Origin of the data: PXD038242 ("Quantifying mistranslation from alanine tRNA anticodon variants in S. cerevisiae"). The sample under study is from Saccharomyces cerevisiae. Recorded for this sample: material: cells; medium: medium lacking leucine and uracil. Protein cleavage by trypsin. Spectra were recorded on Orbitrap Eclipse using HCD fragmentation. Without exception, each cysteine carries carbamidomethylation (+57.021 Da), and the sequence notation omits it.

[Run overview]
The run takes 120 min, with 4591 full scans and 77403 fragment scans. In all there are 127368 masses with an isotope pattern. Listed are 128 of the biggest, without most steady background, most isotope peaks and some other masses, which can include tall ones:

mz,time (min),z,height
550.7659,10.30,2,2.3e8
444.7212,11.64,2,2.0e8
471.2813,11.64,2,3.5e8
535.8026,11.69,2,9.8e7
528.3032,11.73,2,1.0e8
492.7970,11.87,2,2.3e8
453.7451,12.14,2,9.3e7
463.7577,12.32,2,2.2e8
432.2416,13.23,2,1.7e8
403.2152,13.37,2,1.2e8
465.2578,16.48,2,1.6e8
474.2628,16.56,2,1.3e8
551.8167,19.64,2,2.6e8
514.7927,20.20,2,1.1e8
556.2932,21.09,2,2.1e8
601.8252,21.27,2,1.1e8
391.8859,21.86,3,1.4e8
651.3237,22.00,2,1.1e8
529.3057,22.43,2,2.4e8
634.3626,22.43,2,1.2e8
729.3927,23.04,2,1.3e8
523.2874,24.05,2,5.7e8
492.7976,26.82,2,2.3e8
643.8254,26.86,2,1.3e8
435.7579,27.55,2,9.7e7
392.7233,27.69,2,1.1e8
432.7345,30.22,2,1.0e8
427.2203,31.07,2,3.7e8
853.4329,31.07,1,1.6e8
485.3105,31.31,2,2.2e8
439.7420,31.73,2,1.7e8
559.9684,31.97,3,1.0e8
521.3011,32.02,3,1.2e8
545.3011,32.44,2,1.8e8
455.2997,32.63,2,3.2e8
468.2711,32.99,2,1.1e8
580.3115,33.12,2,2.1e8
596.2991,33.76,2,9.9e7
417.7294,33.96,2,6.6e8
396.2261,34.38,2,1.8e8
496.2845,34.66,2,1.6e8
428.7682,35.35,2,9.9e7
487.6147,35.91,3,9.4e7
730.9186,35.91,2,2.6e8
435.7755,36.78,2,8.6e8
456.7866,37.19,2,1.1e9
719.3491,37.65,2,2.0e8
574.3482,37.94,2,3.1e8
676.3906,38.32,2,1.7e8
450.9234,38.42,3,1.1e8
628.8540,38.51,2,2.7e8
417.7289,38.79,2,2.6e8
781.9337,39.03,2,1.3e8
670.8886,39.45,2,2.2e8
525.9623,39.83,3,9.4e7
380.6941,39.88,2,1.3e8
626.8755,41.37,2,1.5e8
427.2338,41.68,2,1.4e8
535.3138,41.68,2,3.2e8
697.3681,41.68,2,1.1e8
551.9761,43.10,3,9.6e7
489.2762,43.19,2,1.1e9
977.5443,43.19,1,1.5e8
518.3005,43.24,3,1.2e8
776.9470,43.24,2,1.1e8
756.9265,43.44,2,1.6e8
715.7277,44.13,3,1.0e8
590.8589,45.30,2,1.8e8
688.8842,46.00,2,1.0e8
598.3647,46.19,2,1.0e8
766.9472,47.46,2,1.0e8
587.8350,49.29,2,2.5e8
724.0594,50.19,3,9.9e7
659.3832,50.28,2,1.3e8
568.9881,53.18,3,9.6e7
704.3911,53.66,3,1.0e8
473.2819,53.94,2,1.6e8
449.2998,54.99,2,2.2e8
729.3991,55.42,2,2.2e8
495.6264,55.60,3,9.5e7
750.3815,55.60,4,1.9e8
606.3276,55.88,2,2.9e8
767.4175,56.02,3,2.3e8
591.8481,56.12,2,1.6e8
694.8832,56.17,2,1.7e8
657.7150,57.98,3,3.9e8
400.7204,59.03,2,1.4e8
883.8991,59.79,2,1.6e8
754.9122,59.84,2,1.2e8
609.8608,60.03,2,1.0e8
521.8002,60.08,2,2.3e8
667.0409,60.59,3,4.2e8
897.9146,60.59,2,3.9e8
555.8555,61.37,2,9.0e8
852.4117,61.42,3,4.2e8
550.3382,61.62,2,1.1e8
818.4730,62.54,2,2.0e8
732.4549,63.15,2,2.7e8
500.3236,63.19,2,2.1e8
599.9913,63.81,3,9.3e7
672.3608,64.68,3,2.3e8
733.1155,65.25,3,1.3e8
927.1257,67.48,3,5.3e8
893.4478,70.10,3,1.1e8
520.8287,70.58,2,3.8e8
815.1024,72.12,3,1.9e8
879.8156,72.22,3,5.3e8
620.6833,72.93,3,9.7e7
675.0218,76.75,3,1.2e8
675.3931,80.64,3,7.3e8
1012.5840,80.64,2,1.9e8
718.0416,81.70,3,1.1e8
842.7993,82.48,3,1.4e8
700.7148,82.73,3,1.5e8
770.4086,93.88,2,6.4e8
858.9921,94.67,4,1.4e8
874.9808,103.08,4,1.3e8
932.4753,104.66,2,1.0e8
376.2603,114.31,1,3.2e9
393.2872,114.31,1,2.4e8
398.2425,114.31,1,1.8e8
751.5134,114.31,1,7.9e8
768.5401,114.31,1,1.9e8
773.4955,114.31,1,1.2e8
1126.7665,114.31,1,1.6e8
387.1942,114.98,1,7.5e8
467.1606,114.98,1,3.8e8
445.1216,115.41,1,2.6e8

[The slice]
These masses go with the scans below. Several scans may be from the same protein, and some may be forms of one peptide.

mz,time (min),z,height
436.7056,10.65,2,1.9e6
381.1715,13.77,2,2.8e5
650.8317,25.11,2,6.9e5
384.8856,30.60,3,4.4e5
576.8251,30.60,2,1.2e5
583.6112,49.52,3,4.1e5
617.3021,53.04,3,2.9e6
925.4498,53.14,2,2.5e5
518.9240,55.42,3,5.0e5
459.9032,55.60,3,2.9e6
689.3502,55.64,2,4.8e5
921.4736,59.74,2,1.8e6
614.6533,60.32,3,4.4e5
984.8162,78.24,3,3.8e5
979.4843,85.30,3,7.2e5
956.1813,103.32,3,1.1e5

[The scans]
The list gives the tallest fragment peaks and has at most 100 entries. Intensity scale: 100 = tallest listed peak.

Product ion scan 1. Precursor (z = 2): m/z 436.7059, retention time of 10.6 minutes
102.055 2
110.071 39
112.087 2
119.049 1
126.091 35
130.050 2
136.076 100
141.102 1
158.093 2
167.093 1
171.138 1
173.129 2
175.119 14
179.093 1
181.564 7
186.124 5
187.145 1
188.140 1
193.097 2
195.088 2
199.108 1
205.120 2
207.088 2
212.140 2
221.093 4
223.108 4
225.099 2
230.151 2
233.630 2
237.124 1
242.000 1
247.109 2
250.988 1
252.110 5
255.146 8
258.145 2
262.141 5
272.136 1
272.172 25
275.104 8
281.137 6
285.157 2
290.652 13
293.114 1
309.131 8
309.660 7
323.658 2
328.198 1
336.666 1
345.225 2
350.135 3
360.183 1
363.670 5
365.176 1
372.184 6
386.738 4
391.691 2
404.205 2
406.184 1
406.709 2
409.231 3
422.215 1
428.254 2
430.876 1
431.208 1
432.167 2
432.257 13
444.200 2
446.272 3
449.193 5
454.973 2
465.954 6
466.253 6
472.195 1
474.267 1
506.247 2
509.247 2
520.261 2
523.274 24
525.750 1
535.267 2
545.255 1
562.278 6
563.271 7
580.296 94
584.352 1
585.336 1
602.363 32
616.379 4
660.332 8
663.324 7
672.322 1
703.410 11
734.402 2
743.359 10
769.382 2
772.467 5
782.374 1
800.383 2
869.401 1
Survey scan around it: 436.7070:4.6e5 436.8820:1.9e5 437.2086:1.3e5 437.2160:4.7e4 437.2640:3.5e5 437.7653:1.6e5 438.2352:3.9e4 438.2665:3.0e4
Peak assignments: y1 at 175.12, y2 at 272.17, y3 at 409.23, y4 at 466.25, y4²⁺ at 233.63, y5 at 523.27, y5²⁺ at 262.14, y6 at 580.30, y6²⁺ at 290.65, y7 at 743.36, y7²⁺ at 372.18, b1 at 130.05, b2 at 293.11, b3 at 350.14, y1-NH3 at 158.09, y2-NH3 at 255.15, y5-NH3 at 506.25, y6-NH3 at 563.27, y7-NH3²⁺ at 363.67, b2-H2O at 275.10, a1 at 102.06, GH-CO internal at 167.09, YG-CO internal at 193.10, GH internal at 195.09, YG internal at 221.09, GGH internal at 252.11, GGGH internal at 309.13, immonium H at 110.07, immonium R-NH3 at 112.09, immonium Y at 136.08
Best hit: [Acetyl]-SYGGGHPR
Chance of being right: 0.90
Lower-ranked matches: none in contention
Source protein: ATP-dependent RNA helicase DBP2 (DBP2, P24783)

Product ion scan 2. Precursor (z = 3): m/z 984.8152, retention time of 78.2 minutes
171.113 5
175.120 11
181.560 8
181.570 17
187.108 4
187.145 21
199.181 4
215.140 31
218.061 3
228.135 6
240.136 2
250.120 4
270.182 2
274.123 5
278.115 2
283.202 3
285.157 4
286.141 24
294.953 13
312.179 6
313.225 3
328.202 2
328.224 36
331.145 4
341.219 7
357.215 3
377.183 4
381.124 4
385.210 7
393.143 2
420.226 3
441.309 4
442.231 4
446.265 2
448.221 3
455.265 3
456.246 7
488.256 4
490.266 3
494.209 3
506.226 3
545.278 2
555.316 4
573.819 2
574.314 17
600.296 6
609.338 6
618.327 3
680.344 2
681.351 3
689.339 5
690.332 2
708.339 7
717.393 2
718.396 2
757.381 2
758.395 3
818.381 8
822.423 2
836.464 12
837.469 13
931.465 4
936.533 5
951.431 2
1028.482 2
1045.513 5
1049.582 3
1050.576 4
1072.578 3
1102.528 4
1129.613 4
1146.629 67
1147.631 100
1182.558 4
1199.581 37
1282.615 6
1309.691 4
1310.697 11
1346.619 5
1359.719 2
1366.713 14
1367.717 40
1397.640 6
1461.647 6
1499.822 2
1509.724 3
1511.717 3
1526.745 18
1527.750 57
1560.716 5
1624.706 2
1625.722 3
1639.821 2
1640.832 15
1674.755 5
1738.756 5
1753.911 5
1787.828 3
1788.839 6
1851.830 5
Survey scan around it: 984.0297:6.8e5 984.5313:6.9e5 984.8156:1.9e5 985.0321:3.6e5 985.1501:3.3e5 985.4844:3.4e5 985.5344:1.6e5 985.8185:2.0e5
Peak assignments: y1 at 175.12, y2 at 312.18, y4 at 574.31, y5 at 689.34, y6 at 818.38, y7 at 931.47, y8 at 1045.51, y9 at 1102.53, y10 at 1199.58, y10²⁺ at 600.30, y11 at 1346.62, y12 at 1461.65, y13 at 1624.71, y14 at 1738.76, y15 at 1851.83, b2 at 171.11, b3 at 286.14, b4 at 385.21, b5 at 555.32, y8-NH3 at 1028.48, y10-NH3 at 1182.56, y11-CH4SO at 1282.62, y12-CH4SO at 1397.64, y13-CH4SO at 1560.72, y14-CH4SO at 1674.76, a4 at 357.22, GIN internal at 285.16, K[Acetyl]GI internal at 341.22, NYV internal at 377.18, NYD internal at 393.14, DVK[Acetyl]G internal at 442.23, GINY internal at 448.22, K[Acetyl]GIN internal at 455.27, INYV internal at 490.27, INYD internal at 506.23, y13+i at 1625.72
Best hit: GIDVK[Acetyl]GINYVINYDM[Oxidation]PGNIEDYVHR
Chance of being right: 0.99
Lower-ranked matches: none in contention
Source protein: ATP-dependent RNA helicase DBP2 (DBP2, P24783)

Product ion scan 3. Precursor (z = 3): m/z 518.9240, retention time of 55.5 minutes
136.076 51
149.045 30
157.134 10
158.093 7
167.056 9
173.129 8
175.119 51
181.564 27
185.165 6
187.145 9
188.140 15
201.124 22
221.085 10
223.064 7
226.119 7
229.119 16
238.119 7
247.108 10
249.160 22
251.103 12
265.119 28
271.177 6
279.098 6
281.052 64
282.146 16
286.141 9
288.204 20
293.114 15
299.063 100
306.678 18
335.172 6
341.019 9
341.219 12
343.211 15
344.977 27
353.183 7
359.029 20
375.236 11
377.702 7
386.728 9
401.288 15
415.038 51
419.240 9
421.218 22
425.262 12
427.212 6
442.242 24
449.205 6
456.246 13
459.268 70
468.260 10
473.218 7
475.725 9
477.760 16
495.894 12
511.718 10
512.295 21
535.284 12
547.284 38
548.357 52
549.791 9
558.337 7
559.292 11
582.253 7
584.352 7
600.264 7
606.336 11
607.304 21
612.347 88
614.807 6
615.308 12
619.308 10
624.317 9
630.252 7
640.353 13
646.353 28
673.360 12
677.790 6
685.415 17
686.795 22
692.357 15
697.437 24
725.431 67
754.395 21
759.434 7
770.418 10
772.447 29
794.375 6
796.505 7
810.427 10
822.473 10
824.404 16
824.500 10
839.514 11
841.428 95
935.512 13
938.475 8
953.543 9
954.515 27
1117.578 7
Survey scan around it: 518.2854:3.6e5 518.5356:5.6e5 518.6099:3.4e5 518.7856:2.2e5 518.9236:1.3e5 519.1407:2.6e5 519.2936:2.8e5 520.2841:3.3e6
Peak assignments: none made
Best hit: unknown

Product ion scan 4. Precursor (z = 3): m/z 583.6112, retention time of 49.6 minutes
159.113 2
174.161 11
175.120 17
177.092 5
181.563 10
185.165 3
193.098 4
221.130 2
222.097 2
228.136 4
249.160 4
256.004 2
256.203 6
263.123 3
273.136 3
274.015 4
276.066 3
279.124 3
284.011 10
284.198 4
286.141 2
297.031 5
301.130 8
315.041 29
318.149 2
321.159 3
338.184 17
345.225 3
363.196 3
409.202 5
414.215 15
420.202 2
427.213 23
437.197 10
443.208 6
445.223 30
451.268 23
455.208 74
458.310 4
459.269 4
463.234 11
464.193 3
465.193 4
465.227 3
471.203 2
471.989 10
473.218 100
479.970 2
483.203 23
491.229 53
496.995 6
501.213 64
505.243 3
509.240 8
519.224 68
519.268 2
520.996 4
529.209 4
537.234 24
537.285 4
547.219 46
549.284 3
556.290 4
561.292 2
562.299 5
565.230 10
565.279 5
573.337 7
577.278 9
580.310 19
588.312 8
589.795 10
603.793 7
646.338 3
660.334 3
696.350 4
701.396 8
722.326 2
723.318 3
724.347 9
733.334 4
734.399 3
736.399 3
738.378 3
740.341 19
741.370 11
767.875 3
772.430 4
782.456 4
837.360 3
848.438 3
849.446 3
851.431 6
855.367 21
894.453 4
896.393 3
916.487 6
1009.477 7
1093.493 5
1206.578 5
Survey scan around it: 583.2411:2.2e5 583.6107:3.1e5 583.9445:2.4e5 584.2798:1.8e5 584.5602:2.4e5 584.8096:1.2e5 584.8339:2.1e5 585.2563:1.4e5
Peak assignments: y1 at 175.12, y2 at 338.18, y3 at 451.27, y4 at 580.31, y5 at 740.34, y6 at 855.37, b3 at 414.22, b4 at 577.28, b5 at 724.35, b6 at 894.45, b7 at 1009.48, b7²⁺ at 505.24, y2-NH3 at 321.16, y4-H2O at 562.30, y5-H2O at 722.33, y5-NH3 at 723.32, y6-H2O at 837.36, a2 at 249.16, a4 at 549.28, a5 at 696.35
Best hit: LYHYFK[Acetyl]DCEIYR
Chance of being right: 0.99
Lower-ranked matches: none in contention
Source protein: Ergosterol biosynthesis protein 29 (ERG29, P40207)

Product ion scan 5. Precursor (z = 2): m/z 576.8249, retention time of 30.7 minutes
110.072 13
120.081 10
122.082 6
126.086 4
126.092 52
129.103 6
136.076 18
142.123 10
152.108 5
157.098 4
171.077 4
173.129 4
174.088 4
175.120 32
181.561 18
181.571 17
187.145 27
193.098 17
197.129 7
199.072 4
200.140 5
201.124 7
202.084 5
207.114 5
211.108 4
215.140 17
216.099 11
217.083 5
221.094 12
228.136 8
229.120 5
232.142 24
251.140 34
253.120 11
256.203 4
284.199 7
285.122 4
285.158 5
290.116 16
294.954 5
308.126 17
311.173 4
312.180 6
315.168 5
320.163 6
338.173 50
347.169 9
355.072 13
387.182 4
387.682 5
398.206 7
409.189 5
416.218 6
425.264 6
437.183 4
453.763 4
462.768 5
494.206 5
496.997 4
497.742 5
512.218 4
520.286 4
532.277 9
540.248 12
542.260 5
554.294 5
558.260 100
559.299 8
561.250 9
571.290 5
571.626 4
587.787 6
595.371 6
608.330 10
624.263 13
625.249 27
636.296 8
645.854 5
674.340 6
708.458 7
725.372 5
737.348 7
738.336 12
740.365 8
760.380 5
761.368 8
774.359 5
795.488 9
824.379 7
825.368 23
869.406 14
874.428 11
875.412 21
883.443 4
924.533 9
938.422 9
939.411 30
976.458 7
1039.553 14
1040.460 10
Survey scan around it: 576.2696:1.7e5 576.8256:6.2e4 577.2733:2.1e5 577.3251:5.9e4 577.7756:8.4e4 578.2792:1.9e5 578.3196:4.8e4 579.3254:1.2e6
Peak assignments: y1 at 175.12, y2 at 312.18, y3 at 425.26, y4 at 595.37, y5 at 708.46, y6 at 795.49, y7 at 924.53, y7²⁺ at 462.77, y8 at 1039.55, y8²⁺ at 520.29, b2 at 229.12, y7-H2O²⁺ at 453.76, b2-H2O at 211.11, a2 at 201.12, immonium H at 110.07, immonium K(ac)-NH3 at 126.09
Best hit: IDESLK[Acetyl]LHR
Chance of being right: 0.90
Lower-ranked matches: none in contention
Source protein: Ergosterol biosynthesis protein 29 (ERG29, P40207)

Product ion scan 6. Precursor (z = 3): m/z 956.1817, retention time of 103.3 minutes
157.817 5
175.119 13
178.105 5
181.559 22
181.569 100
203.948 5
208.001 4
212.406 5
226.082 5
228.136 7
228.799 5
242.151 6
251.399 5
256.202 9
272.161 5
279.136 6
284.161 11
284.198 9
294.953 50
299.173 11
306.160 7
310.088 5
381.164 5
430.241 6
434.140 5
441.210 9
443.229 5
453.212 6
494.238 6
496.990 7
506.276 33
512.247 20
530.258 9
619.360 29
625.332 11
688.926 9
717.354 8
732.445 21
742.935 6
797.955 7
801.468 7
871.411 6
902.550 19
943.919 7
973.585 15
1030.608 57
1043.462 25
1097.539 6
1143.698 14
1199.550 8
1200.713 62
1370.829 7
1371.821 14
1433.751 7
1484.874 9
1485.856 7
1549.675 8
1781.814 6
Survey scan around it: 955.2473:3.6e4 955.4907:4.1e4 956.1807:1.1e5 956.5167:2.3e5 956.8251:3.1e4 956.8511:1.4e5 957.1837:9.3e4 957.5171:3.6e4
Peak assignments: y1 at 175.12, y2 at 306.16, y4 at 506.28, y5 at 619.36, y6 at 732.45, y7 at 902.55, y8 at 973.59, y9 at 1030.61, y10 at 1143.70, y11 at 1200.71, y12 at 1370.83, y13 at 1484.87, y13²⁺ at 742.94, b7 at 530.26, y14-H2O²⁺ at 797.96, b6-H2O at 441.21, b7-H2O at 512.25, b8-H2O at 625.33, K[Acetyl]G internal at 228.14, AK[Acetyl] internal at 242.15, K[Acetyl]L-CO internal at 256.20, AIS internal at 272.16, K[Acetyl]L internal at 284.20, GAK[Acetyl] internal at 299.17
Best hit: AGATGTAISFFTEQNK[Acetyl]GLGAK[Acetyl]LISIMR
Chance of being right: 0.90
Lower-ranked matches: none in contention
Source protein: ATP-dependent RNA helicase DBP2 (DBP2, P24783)

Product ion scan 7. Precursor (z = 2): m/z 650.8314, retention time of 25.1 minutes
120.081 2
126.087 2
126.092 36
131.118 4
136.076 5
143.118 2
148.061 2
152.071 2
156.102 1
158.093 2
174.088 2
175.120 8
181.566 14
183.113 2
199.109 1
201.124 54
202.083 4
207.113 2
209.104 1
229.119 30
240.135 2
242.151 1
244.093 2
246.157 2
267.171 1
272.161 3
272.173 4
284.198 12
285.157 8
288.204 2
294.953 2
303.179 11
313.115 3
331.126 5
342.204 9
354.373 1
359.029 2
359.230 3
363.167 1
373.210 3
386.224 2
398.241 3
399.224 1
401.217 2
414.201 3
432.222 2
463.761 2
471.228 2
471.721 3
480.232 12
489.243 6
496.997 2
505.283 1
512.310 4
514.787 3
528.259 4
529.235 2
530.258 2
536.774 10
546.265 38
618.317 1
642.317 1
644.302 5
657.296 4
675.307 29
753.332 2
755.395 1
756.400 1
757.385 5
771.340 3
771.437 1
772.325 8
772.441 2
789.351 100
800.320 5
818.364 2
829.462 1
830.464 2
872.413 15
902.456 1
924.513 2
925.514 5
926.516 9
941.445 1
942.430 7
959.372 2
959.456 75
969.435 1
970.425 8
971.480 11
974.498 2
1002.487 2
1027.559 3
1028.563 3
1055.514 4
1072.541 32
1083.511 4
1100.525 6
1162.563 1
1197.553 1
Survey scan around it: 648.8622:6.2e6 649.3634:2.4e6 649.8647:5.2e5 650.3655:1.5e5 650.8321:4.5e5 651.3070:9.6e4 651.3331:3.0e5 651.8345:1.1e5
Peak assignments: y1 at 175.12, y2 at 246.16, y3 at 303.18, y4 at 432.22, y5 at 489.24, y6 at 546.27, y7 at 675.31, y8 at 789.35, y9 at 959.46, y9²⁺ at 480.23, y10 at 1072.54, y10²⁺ at 536.77, b2 at 229.12, b3 at 342.20, b4 at 512.31, b6 at 755.40, b10 at 1055.51, b10²⁺ at 528.26, y1-NH3 at 158.09, y5-H2O at 471.23, y6-NH3 at 529.24, y7-H2O at 657.30, y8-H2O at 771.34, y8-NH3 at 772.33, y9-H2O at 941.45, y9-NH3 at 942.43, y9-NH3²⁺ at 471.72, a2 at 201.12, precursor-NH3²⁺ at 642.32, NE internal at 244.09, IK[Acetyl] internal at 284.20, K[Acetyl]N internal at 285.16, IK[Acetyl]N internal at 398.24, K[Acetyl]NE internal at 414.20, immonium K(ac)-NH3 at 126.09, immonium K(ac) at 143.12
Best hit: DIIK[Acetyl]NEGGEGAR
Chance of being right: 0.99
Lower-ranked matches: none in contention
Source protein: Ergosterol biosynthesis protein 29 (ERG29, P40207)

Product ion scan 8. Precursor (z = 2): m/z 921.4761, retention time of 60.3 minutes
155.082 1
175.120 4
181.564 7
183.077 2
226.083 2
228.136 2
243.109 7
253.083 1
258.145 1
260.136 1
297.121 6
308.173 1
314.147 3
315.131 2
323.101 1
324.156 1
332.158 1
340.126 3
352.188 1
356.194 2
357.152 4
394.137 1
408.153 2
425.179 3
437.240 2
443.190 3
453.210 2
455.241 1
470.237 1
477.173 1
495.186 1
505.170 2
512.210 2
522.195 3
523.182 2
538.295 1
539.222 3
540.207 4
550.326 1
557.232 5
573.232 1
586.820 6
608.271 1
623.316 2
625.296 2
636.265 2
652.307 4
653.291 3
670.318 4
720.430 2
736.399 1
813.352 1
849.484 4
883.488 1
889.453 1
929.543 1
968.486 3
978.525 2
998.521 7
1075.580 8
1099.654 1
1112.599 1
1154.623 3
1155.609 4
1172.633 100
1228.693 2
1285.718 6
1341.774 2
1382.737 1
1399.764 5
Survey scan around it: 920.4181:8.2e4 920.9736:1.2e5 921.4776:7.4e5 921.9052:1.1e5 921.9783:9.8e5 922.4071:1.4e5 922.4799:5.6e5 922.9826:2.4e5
Peak assignments: y1 at 175.12, y3 at 453.21, y4 at 623.32, y5 at 736.40, y6 at 849.48, y7 at 978.53, y8 at 1075.58, y8²⁺ at 538.30, y9 at 1172.63, y9²⁺ at 586.82, y10 at 1285.72, y11 at 1399.76, b3 at 315.13, b4 at 443.19, b5 at 557.23, b6 at 670.32, y9-H2O at 1154.62, y9-NH3 at 1155.61, y11-NH3 at 1382.74, b2-H2O at 183.08, b3-H2O at 297.12, b4-H2O at 425.18, b5-H2O at 539.22, b5-NH3 at 540.21, b6-H2O at 652.31, b6-NH3 at 653.29, NI internal at 228.14, NQ internal at 243.11, ANQ internal at 314.15, PPE internal at 324.16, QNI internal at 356.19, NQN internal at 357.15, IPPE internal at 437.24, NQNI internal at 470.24, PPELL internal at 550.33, PPELLK[Acetyl] internal at 720.43
Best hit: EANQNIPPELLK[Acetyl]YDR
Chance of being right: 0.99
Lower-ranked matches: none in contention
Source protein: ATP-dependent RNA helicase DBP2 (DBP2, P24783)

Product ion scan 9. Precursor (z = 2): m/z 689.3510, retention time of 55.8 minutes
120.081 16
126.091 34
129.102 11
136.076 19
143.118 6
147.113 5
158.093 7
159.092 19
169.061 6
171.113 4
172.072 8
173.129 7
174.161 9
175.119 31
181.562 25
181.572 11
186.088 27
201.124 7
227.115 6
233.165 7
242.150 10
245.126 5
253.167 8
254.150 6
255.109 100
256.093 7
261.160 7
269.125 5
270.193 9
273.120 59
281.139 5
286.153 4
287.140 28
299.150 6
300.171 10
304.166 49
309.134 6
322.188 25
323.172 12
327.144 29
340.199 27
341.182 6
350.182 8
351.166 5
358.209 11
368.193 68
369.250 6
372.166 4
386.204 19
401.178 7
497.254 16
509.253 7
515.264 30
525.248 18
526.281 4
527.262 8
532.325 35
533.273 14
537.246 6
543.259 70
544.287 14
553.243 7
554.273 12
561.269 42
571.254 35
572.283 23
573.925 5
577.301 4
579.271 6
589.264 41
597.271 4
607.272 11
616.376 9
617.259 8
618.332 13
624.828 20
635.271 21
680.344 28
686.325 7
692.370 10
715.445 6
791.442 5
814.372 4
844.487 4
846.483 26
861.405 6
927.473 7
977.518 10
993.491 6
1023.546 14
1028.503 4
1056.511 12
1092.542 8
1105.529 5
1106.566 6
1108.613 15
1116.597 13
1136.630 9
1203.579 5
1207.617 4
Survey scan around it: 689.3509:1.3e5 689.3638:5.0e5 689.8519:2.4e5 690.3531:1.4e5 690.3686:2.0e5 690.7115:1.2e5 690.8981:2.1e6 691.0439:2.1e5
Peak assignments: y1 at 175.12, y2 at 322.19, y5 at 692.37, y6 at 791.44, y7 at 977.52, y8 at 1092.54, y9²⁺ at 624.83, b2 at 286.15, b3 at 401.18, b5 at 686.33, b7 at 927.47, b8 at 1056.51, b9 at 1203.58, y1-NH3 at 158.09, b2-NH3 at 269.13, precursor-H2O²⁺ at 680.34, immonium F at 120.08, immonium W at 159.09
Best hit: ERDWVLQEFR
Chance of being right: 0.99
Lower-ranked matches: none in contention
Source protein: ATP-dependent RNA helicase DBP2 (DBP2, P24783)

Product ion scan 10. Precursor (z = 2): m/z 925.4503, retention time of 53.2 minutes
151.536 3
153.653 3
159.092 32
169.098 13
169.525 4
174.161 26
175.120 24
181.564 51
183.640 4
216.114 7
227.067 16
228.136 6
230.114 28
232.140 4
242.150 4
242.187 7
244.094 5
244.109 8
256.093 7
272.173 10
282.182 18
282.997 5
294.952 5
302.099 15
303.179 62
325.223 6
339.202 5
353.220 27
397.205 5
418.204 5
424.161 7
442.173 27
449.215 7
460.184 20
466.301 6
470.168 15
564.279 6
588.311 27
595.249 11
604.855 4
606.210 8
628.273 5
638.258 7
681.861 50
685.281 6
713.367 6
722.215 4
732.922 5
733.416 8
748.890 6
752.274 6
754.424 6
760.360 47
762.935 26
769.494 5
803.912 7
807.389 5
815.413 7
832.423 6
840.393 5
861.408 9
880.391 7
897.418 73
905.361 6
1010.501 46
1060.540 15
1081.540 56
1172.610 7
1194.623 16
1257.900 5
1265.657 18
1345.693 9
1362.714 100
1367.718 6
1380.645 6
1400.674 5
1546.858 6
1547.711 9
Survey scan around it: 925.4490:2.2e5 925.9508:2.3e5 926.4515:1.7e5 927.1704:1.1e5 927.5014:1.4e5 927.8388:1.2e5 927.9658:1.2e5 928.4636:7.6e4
Peak assignments: y1 at 175.12, y2 at 303.18, y3 at 418.20, y4 at 588.31, y6 at 760.36, y7 at 897.42, y8 at 1010.50, y9 at 1081.54, y10 at 1194.62, y11 at 1265.66, y12 at 1362.71, y12²⁺ at 681.86, b3 at 302.10, b8 at 840.39, b14 at 1547.71, y7-NH3 at 880.39, y12-NH3 at 1345.69, b2-H2O at 227.07, b4-H2O at 470.17, b6-H2O at 638.26, PA internal at 169.10, GW-CO internal at 216.11, DQ internal at 244.09, GW internal at 244.11, PAL internal at 282.18, PALA internal at 353.22, PALAI internal at 466.30, immonium W at 159.09
Best hit: EDGWPALAIHGDK[Acetyl]DQR
Chance of being right: 0.99
Lower-ranked matches: none in contention
Source protein: ATP-dependent RNA helicase DBP2 (DBP2, P24783)

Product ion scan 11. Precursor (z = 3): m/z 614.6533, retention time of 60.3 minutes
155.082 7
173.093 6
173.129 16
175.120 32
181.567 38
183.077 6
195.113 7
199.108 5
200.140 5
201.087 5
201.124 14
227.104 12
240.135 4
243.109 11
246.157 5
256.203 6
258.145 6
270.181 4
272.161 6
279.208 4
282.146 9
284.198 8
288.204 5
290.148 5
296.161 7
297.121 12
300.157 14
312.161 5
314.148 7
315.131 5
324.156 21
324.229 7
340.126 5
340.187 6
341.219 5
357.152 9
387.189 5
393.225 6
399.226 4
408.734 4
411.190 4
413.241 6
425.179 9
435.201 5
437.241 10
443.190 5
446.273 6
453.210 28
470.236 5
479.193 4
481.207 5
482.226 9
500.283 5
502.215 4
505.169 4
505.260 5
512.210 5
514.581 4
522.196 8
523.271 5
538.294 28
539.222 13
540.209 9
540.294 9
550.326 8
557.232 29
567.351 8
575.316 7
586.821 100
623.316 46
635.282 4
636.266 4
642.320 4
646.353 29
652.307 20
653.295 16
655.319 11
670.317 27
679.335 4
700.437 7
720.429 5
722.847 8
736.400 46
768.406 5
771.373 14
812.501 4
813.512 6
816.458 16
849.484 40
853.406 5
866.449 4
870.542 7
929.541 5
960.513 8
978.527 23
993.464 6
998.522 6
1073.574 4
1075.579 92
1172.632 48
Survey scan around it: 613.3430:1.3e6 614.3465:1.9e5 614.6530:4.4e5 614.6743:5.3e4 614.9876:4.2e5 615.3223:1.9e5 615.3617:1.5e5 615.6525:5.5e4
Same neutral mass as scan 8, at another charge and at about the same time. The peaks in common include scan 8's y4, y5, y6, y7, y8, y8²⁺, y9 and y9²⁺.
Peak assignments: y1 at 175.12, y2 at 290.15, y3 at 453.21, y4 at 623.32, y4²⁺ at 312.16, y5 at 736.40, y6 at 849.48, y7 at 978.53, y8 at 1075.58, y8²⁺ at 538.29, y9 at 1172.63, y9²⁺ at 586.82, b2 at 201.09, b3 at 315.13, b4 at 443.19, b5 at 557.23, b6 at 670.32, b9 at 993.46, y3-H2O at 435.20, y7-H2O at 960.51, b2-H2O at 183.08, b3-H2O at 297.12, b4-H2O at 425.18, b5-H2O at 539.22, b5-NH3 at 540.21, b6-H2O at 652.31, b6-NH3 at 653.30, a2 at 173.09, a6 at 642.32, PP internal at 195.11, PE-CO internal at 199.11, PE internal at 227.10, NQ internal at 243.11, LK[Acetyl]-CO internal at 256.20, LK[Acetyl] internal at 284.20, ANQ internal at 314.15, PPE internal at 324.16, PEL internal at 340.19, NQN internal at 357.15, IPPE internal at 437.24, NQNI internal at 470.24, PPELL internal at 550.33, PPELLK[Acetyl] internal at 720.43
Best hit: EANQNIPPELLK[Acetyl]YDR
Chance of being right: 0.99
Lower-ranked matches: none in contention
Source protein: ATP-dependent RNA helicase DBP2 (DBP2, P24783)

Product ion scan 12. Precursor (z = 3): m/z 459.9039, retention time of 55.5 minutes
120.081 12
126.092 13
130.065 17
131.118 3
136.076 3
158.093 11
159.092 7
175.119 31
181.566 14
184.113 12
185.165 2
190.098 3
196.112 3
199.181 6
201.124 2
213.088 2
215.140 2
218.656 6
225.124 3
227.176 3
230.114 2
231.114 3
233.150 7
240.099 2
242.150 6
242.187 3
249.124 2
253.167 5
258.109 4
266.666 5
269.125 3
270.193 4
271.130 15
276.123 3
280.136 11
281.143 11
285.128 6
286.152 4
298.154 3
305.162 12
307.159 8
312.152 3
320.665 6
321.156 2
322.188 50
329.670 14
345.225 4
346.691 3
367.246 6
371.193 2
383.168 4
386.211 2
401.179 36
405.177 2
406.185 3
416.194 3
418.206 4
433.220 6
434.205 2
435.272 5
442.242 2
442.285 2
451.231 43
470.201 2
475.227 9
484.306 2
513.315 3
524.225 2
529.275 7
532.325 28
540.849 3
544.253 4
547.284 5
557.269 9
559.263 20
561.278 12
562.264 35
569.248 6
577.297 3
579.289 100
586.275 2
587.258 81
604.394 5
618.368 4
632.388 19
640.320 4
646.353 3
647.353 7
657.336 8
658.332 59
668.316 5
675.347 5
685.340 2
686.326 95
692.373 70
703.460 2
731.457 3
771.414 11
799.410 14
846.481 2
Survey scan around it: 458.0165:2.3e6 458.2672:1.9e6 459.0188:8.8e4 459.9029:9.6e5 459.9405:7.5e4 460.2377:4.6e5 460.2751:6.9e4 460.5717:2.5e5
The same neutral mass as scan 9, at another charge and at about the same time. Shared peaks include that scan's b2, b3, b5, y1, y2 and y5.
Peak assignments: y1 at 175.12, y2 at 322.19, y3 at 451.23, y4 at 579.29, y5 at 692.37, y5²⁺ at 346.69, b2 at 286.15, b3 at 401.18, b4 at 587.26, b5 at 686.33, b6 at 799.41, y1-NH3 at 158.09, y2-NH3 at 305.16, y3-H2O at 433.22, y3-NH3 at 434.21, y4-H2O at 561.28, y4-NH3 at 562.26, y4-H2O²⁺ at 281.14, y5-NH3 at 675.35, b2-NH3 at 269.13, b3-H2O at 383.17, b4-H2O at 569.25, b4-H2O²⁺ at 285.13, b5-H2O at 668.32, a4 at 559.26, a5 at 658.33, a6 at 771.41, QE-CO internal at 230.11, QE-H2O internal at 240.10, LQ internal at 242.15, QE internal at 258.11, LQE internal at 371.19, QEF internal at 405.18, immonium F at 120.08, immonium W at 159.09
Best hit: ERDWVLQEFR
Chance of being right: 0.99
Lower-ranked matches: none in contention
Source protein: ATP-dependent RNA helicase DBP2 (DBP2, P24783)

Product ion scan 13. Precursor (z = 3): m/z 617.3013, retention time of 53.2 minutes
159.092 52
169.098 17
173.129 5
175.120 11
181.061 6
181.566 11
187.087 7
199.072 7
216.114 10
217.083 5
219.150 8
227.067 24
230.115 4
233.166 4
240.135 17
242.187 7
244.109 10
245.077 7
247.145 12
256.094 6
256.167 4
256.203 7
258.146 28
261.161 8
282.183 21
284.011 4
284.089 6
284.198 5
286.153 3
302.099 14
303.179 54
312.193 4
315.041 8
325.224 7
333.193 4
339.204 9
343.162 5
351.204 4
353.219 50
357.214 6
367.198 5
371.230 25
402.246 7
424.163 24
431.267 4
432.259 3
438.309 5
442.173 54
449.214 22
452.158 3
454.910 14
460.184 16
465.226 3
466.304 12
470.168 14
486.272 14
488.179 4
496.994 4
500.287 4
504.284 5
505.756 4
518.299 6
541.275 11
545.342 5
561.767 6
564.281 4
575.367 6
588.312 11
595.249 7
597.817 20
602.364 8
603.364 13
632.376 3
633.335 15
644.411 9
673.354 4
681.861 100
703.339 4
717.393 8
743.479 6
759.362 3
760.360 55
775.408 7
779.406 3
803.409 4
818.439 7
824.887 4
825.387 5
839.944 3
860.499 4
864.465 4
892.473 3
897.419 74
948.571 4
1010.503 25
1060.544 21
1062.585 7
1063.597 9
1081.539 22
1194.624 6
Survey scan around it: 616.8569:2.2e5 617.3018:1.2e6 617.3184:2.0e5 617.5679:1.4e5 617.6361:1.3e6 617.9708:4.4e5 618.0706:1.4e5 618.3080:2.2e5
The same neutral mass as scan 10, at another charge and at about the same time. Recurring here: that scan's y2, y4, y6, y7, y8, y9, y10 and y12²⁺.
Peak assignments: y1 at 175.12, y2 at 303.18, y4 at 588.31, y5 at 703.34, y6 at 760.36, y7 at 897.42, y7²⁺ at 449.21, y8 at 1010.50, y8²⁺ at 505.76, y9 at 1081.54, y9²⁺ at 541.28, y10 at 1194.62, y10²⁺ at 597.82, y11²⁺ at 633.34, y12²⁺ at 681.86, y14²⁺ at 803.41, b2 at 245.08, b3 at 302.10, b4 at 488.18, y2-NH3 at 286.15, y12-NH3²⁺ at 673.35, b2-H2O at 227.07, b3-H2O at 284.09, b4-H2O at 470.17, a2 at 217.08, a4 at 460.18, PA internal at 169.10, GW-CO internal at 216.11, GW internal at 244.11, ALA internal at 256.17, PAL internal at 282.18, GDK[Acetyl] internal at 343.16, PALA internal at 353.22, PALAI internal at 466.30, PALAIH internal at 603.36, immonium W at 159.09
Best hit: EDGWPALAIHGDK[Acetyl]DQR
Chance of being right: 0.99
Lower-ranked matches: none in contention
Source protein: ATP-dependent RNA helicase DBP2 (DBP2, P24783)

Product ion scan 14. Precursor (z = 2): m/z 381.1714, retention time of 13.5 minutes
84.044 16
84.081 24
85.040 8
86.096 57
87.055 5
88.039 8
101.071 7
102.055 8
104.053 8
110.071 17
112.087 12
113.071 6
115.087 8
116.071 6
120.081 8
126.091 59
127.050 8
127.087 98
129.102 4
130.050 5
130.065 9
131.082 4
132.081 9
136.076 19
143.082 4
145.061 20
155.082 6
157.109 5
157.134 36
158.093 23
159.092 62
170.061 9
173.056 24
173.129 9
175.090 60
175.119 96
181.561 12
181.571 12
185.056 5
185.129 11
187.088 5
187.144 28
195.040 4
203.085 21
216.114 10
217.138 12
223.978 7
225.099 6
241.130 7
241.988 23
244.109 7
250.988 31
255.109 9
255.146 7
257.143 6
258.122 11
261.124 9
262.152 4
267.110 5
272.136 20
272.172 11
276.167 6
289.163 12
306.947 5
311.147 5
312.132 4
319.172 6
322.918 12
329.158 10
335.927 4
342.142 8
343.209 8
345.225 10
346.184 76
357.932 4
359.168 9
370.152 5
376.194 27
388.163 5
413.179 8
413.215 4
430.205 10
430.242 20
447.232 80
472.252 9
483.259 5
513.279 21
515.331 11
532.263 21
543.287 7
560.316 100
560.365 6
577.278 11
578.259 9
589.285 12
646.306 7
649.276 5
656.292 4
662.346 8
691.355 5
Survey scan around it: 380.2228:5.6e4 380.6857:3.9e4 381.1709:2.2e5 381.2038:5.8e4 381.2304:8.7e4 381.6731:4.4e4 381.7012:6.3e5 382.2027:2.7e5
Peak assignments: y1 at 175.12, y2 at 289.16, y3 at 346.18, y4 at 532.26, y5 at 589.29, y6 at 646.31, b2 at 173.06, y1-H2O at 157.11, y1-NH3 at 158.09, y2-NH3 at 272.14, y3-NH3 at 329.16, y4-NH3²⁺ at 258.12, a1 at 88.04, a2 at 145.06, immonium N at 87.06, immonium R-NH3 at 112.09, immonium W at 159.09
Best hit: DGGWGNR
Chance of being right: 0.99
Lower-ranked matches: none in contention
Source protein: ATP-dependent RNA helicase DBP2 (DBP2, P24783)
Further peaks fit a co-eluting peptide: AMLASNR (2+), giving b2 at 203.09, y3 at 376.19, y4 at 447.23, y5 at 560.32, y6 at 691.36

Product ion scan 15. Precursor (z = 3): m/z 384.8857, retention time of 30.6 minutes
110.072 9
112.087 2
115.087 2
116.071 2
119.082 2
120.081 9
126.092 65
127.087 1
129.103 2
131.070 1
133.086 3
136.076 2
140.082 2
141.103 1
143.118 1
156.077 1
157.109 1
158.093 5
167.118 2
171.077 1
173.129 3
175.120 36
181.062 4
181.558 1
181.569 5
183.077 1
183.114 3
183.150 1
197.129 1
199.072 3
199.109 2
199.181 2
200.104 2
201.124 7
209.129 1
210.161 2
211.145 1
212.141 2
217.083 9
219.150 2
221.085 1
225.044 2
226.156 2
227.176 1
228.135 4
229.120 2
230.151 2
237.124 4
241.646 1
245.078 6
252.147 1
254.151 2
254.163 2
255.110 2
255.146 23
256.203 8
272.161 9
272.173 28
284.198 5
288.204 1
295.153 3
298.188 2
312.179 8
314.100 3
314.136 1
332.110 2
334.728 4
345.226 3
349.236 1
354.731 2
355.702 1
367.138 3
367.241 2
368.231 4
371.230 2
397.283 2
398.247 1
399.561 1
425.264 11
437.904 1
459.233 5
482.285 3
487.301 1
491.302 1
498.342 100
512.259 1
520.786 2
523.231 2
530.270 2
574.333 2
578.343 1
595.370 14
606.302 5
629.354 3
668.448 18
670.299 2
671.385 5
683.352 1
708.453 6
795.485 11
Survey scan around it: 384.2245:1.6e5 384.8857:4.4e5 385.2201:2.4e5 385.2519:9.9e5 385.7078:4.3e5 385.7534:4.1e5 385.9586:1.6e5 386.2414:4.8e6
Same neutral mass as scan 5, at another charge and at about the same time. The peaks in common include scan 5's b2, y1, y2, y3, y4, y5 and y6.
Peak assignments: y1 at 175.12, y2 at 312.18, y3 at 425.26, y4 at 595.37, y4²⁺ at 298.19, y5 at 708.45, y5²⁺ at 354.73, y6 at 795.49, y6²⁺ at 398.25, b2 at 229.12, y1-H2O at 157.11, y1-NH3 at 158.09, y2-NH3 at 295.15, y4-NH3 at 578.34, a2 at 201.12, DES-H2O internal at 314.10, DES internal at 332.11, SLK[Acetyl] internal at 371.23, LK[Acetyl]L internal at 397.28, immonium H at 110.07, immonium R-NH3 at 112.09, immonium K(ac)-NH3 at 126.09, immonium K(ac) at 143.12
Best hit: IDESLK[Acetyl]LHR
Chance of being right: 0.99
Lower-ranked matches: none in contention
Source protein: Ergosterol biosynthesis protein 29 (ERG29, P40207)

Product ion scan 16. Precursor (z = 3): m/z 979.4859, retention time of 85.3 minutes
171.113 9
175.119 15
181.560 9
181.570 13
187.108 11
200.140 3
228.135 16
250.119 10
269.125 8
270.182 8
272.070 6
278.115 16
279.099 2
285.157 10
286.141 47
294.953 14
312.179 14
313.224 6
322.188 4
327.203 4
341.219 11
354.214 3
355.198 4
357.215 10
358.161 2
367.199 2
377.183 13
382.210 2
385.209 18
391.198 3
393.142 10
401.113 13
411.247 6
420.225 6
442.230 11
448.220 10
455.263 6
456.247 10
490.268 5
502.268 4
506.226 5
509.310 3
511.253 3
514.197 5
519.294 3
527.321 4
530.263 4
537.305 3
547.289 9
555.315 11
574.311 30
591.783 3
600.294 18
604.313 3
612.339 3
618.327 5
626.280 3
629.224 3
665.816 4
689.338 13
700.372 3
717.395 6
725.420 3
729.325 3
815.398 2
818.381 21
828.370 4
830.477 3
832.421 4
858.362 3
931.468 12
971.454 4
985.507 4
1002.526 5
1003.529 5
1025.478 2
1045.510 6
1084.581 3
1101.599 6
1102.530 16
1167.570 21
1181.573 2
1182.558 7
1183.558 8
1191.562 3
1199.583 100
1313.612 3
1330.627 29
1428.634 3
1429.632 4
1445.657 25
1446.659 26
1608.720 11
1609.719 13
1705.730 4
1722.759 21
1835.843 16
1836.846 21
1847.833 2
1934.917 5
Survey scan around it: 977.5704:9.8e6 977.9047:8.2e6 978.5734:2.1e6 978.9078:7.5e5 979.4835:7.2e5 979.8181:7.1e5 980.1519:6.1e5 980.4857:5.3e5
Against scan 2, the neutral mass is about 15.99 Da lighter. The peaks in common include scan 2's y4, y5, y6, y7, y8, y9, y10 and y10²⁺. Shifted by that mass: scan 2's y11 to 1330.63, y12 to 1445.66, y13 to 1608.72, y14 to 1722.76, y15 to 1835.84.
Peak assignments: y1 at 175.12, y2 at 312.18, y3 at 411.25, y4 at 574.31, y5 at 689.34, y6 at 818.38, y7 at 931.47, y8 at 1045.51, y9 at 1102.53, y10 at 1199.58, y10²⁺ at 600.29, y11 at 1330.63, y11²⁺ at 665.82, y12 at 1445.66, y13 at 1608.72, y14 at 1722.76, y15 at 1835.84, y16 at 1934.92, y20²⁺ at 1191.56, b2 at 171.11, b3 at 286.14, b4 at 385.21, b5 at 555.32, b6 at 612.34, b7 at 725.42, b9 at 1002.53, b10 at 1101.60, y10-H2O at 1181.57, y10-NH3 at 1182.56, y10-NH3²⁺ at 591.78, y12-NH3 at 1428.63, y14-NH3 at 1705.73, b4-H2O at 367.20, b5-H2O at 537.31, b9-NH3 at 985.51, a4 at 357.22, a5 at 527.32, K[Acetyl]G-CO internal at 200.14, K[Acetyl]G internal at 228.14, NY-CO internal at 250.12, PGN internal at 269.13, VK[Acetyl] internal at 270.18, NY internal at 278.12, YD internal at 279.10, GIN internal at 285.16, VK[Acetyl]G internal at 327.20, K[Acetyl]GI internal at 341.22, IED internal at 358.16, NYV internal at 377.18, PGNI internal at 382.21, INY internal at 391.20, NYD internal at 393.14, DVK[Acetyl]G internal at 442.23, GINY internal at 448.22, K[Acetyl]GIN internal at 455.26, INYV internal at 490.27, INYD internal at 506.23, PGNIE internal at 511.25, PGNIED internal at 626.28, b9+i at 1003.53, y10-NH3+i at 1183.56, y12-NH3+i at 1429.63, y12+i at 1446.66, y13+i at 1609.72, y15+i at 1836.85
Best hit: GIDVK[Acetyl]GINYVINYDMPGNIEDYVHR
Chance of being right: 0.99
Lower-ranked matches: none in contention
Source protein: ATP-dependent RNA helicase DBP2 (DBP2, P24783)

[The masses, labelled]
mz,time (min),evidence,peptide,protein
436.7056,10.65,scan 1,[Acetyl]-SYGGGHPR,DBP2
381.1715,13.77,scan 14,DGGWGNR,DBP2
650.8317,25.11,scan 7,DIIK[Acetyl]NEGGEGAR,ERG29
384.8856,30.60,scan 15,IDESLK[Acetyl]LHR,ERG29
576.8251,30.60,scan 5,IDESLK[Acetyl]LHR,ERG29
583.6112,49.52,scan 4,LYHYFK[Acetyl]DCEIYR,ERG29
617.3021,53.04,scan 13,EDGWPALAIHGDK[Acetyl]DQR,DBP2
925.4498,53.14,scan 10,EDGWPALAIHGDK[Acetyl]DQR,DBP2
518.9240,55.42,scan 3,unassigned,-
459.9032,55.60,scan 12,ERDWVLQEFR,DBP2
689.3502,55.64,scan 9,ERDWVLQEFR,DBP2
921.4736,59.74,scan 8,EANQNIPPELLK[Acetyl]YDR,DBP2
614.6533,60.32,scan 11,EANQNIPPELLK[Acetyl]YDR,DBP2
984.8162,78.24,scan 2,GIDVK[Acetyl]GINYVINYDM[Oxidation]PGNIEDYVHR,DBP2
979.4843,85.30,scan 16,GIDVK[Acetyl]GINYVINYDMPGNIEDYVHR,DBP2
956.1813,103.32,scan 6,AGATGTAISFFTEQNK[Acetyl]GLGAK[Acetyl]LISIMR,DBP2

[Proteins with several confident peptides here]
- Scans 1, 2, 6, 8, 9, 10, 11, 12, 13, 14 and 16: 7 peptides of ATP-dependent RNA helicase DBP2 (DBP2, P24783). These scans cover residues 382-407, 423-447, 454-495, 497-504 and 535-541 of its 546 residues.
- Scans 4, 5, 7 and 15: 3 peptides of Ergosterol biosynthesis protein 29 (ERG29, P40207). These scans cover residues 74-82 and 170-193 of its 237 residues.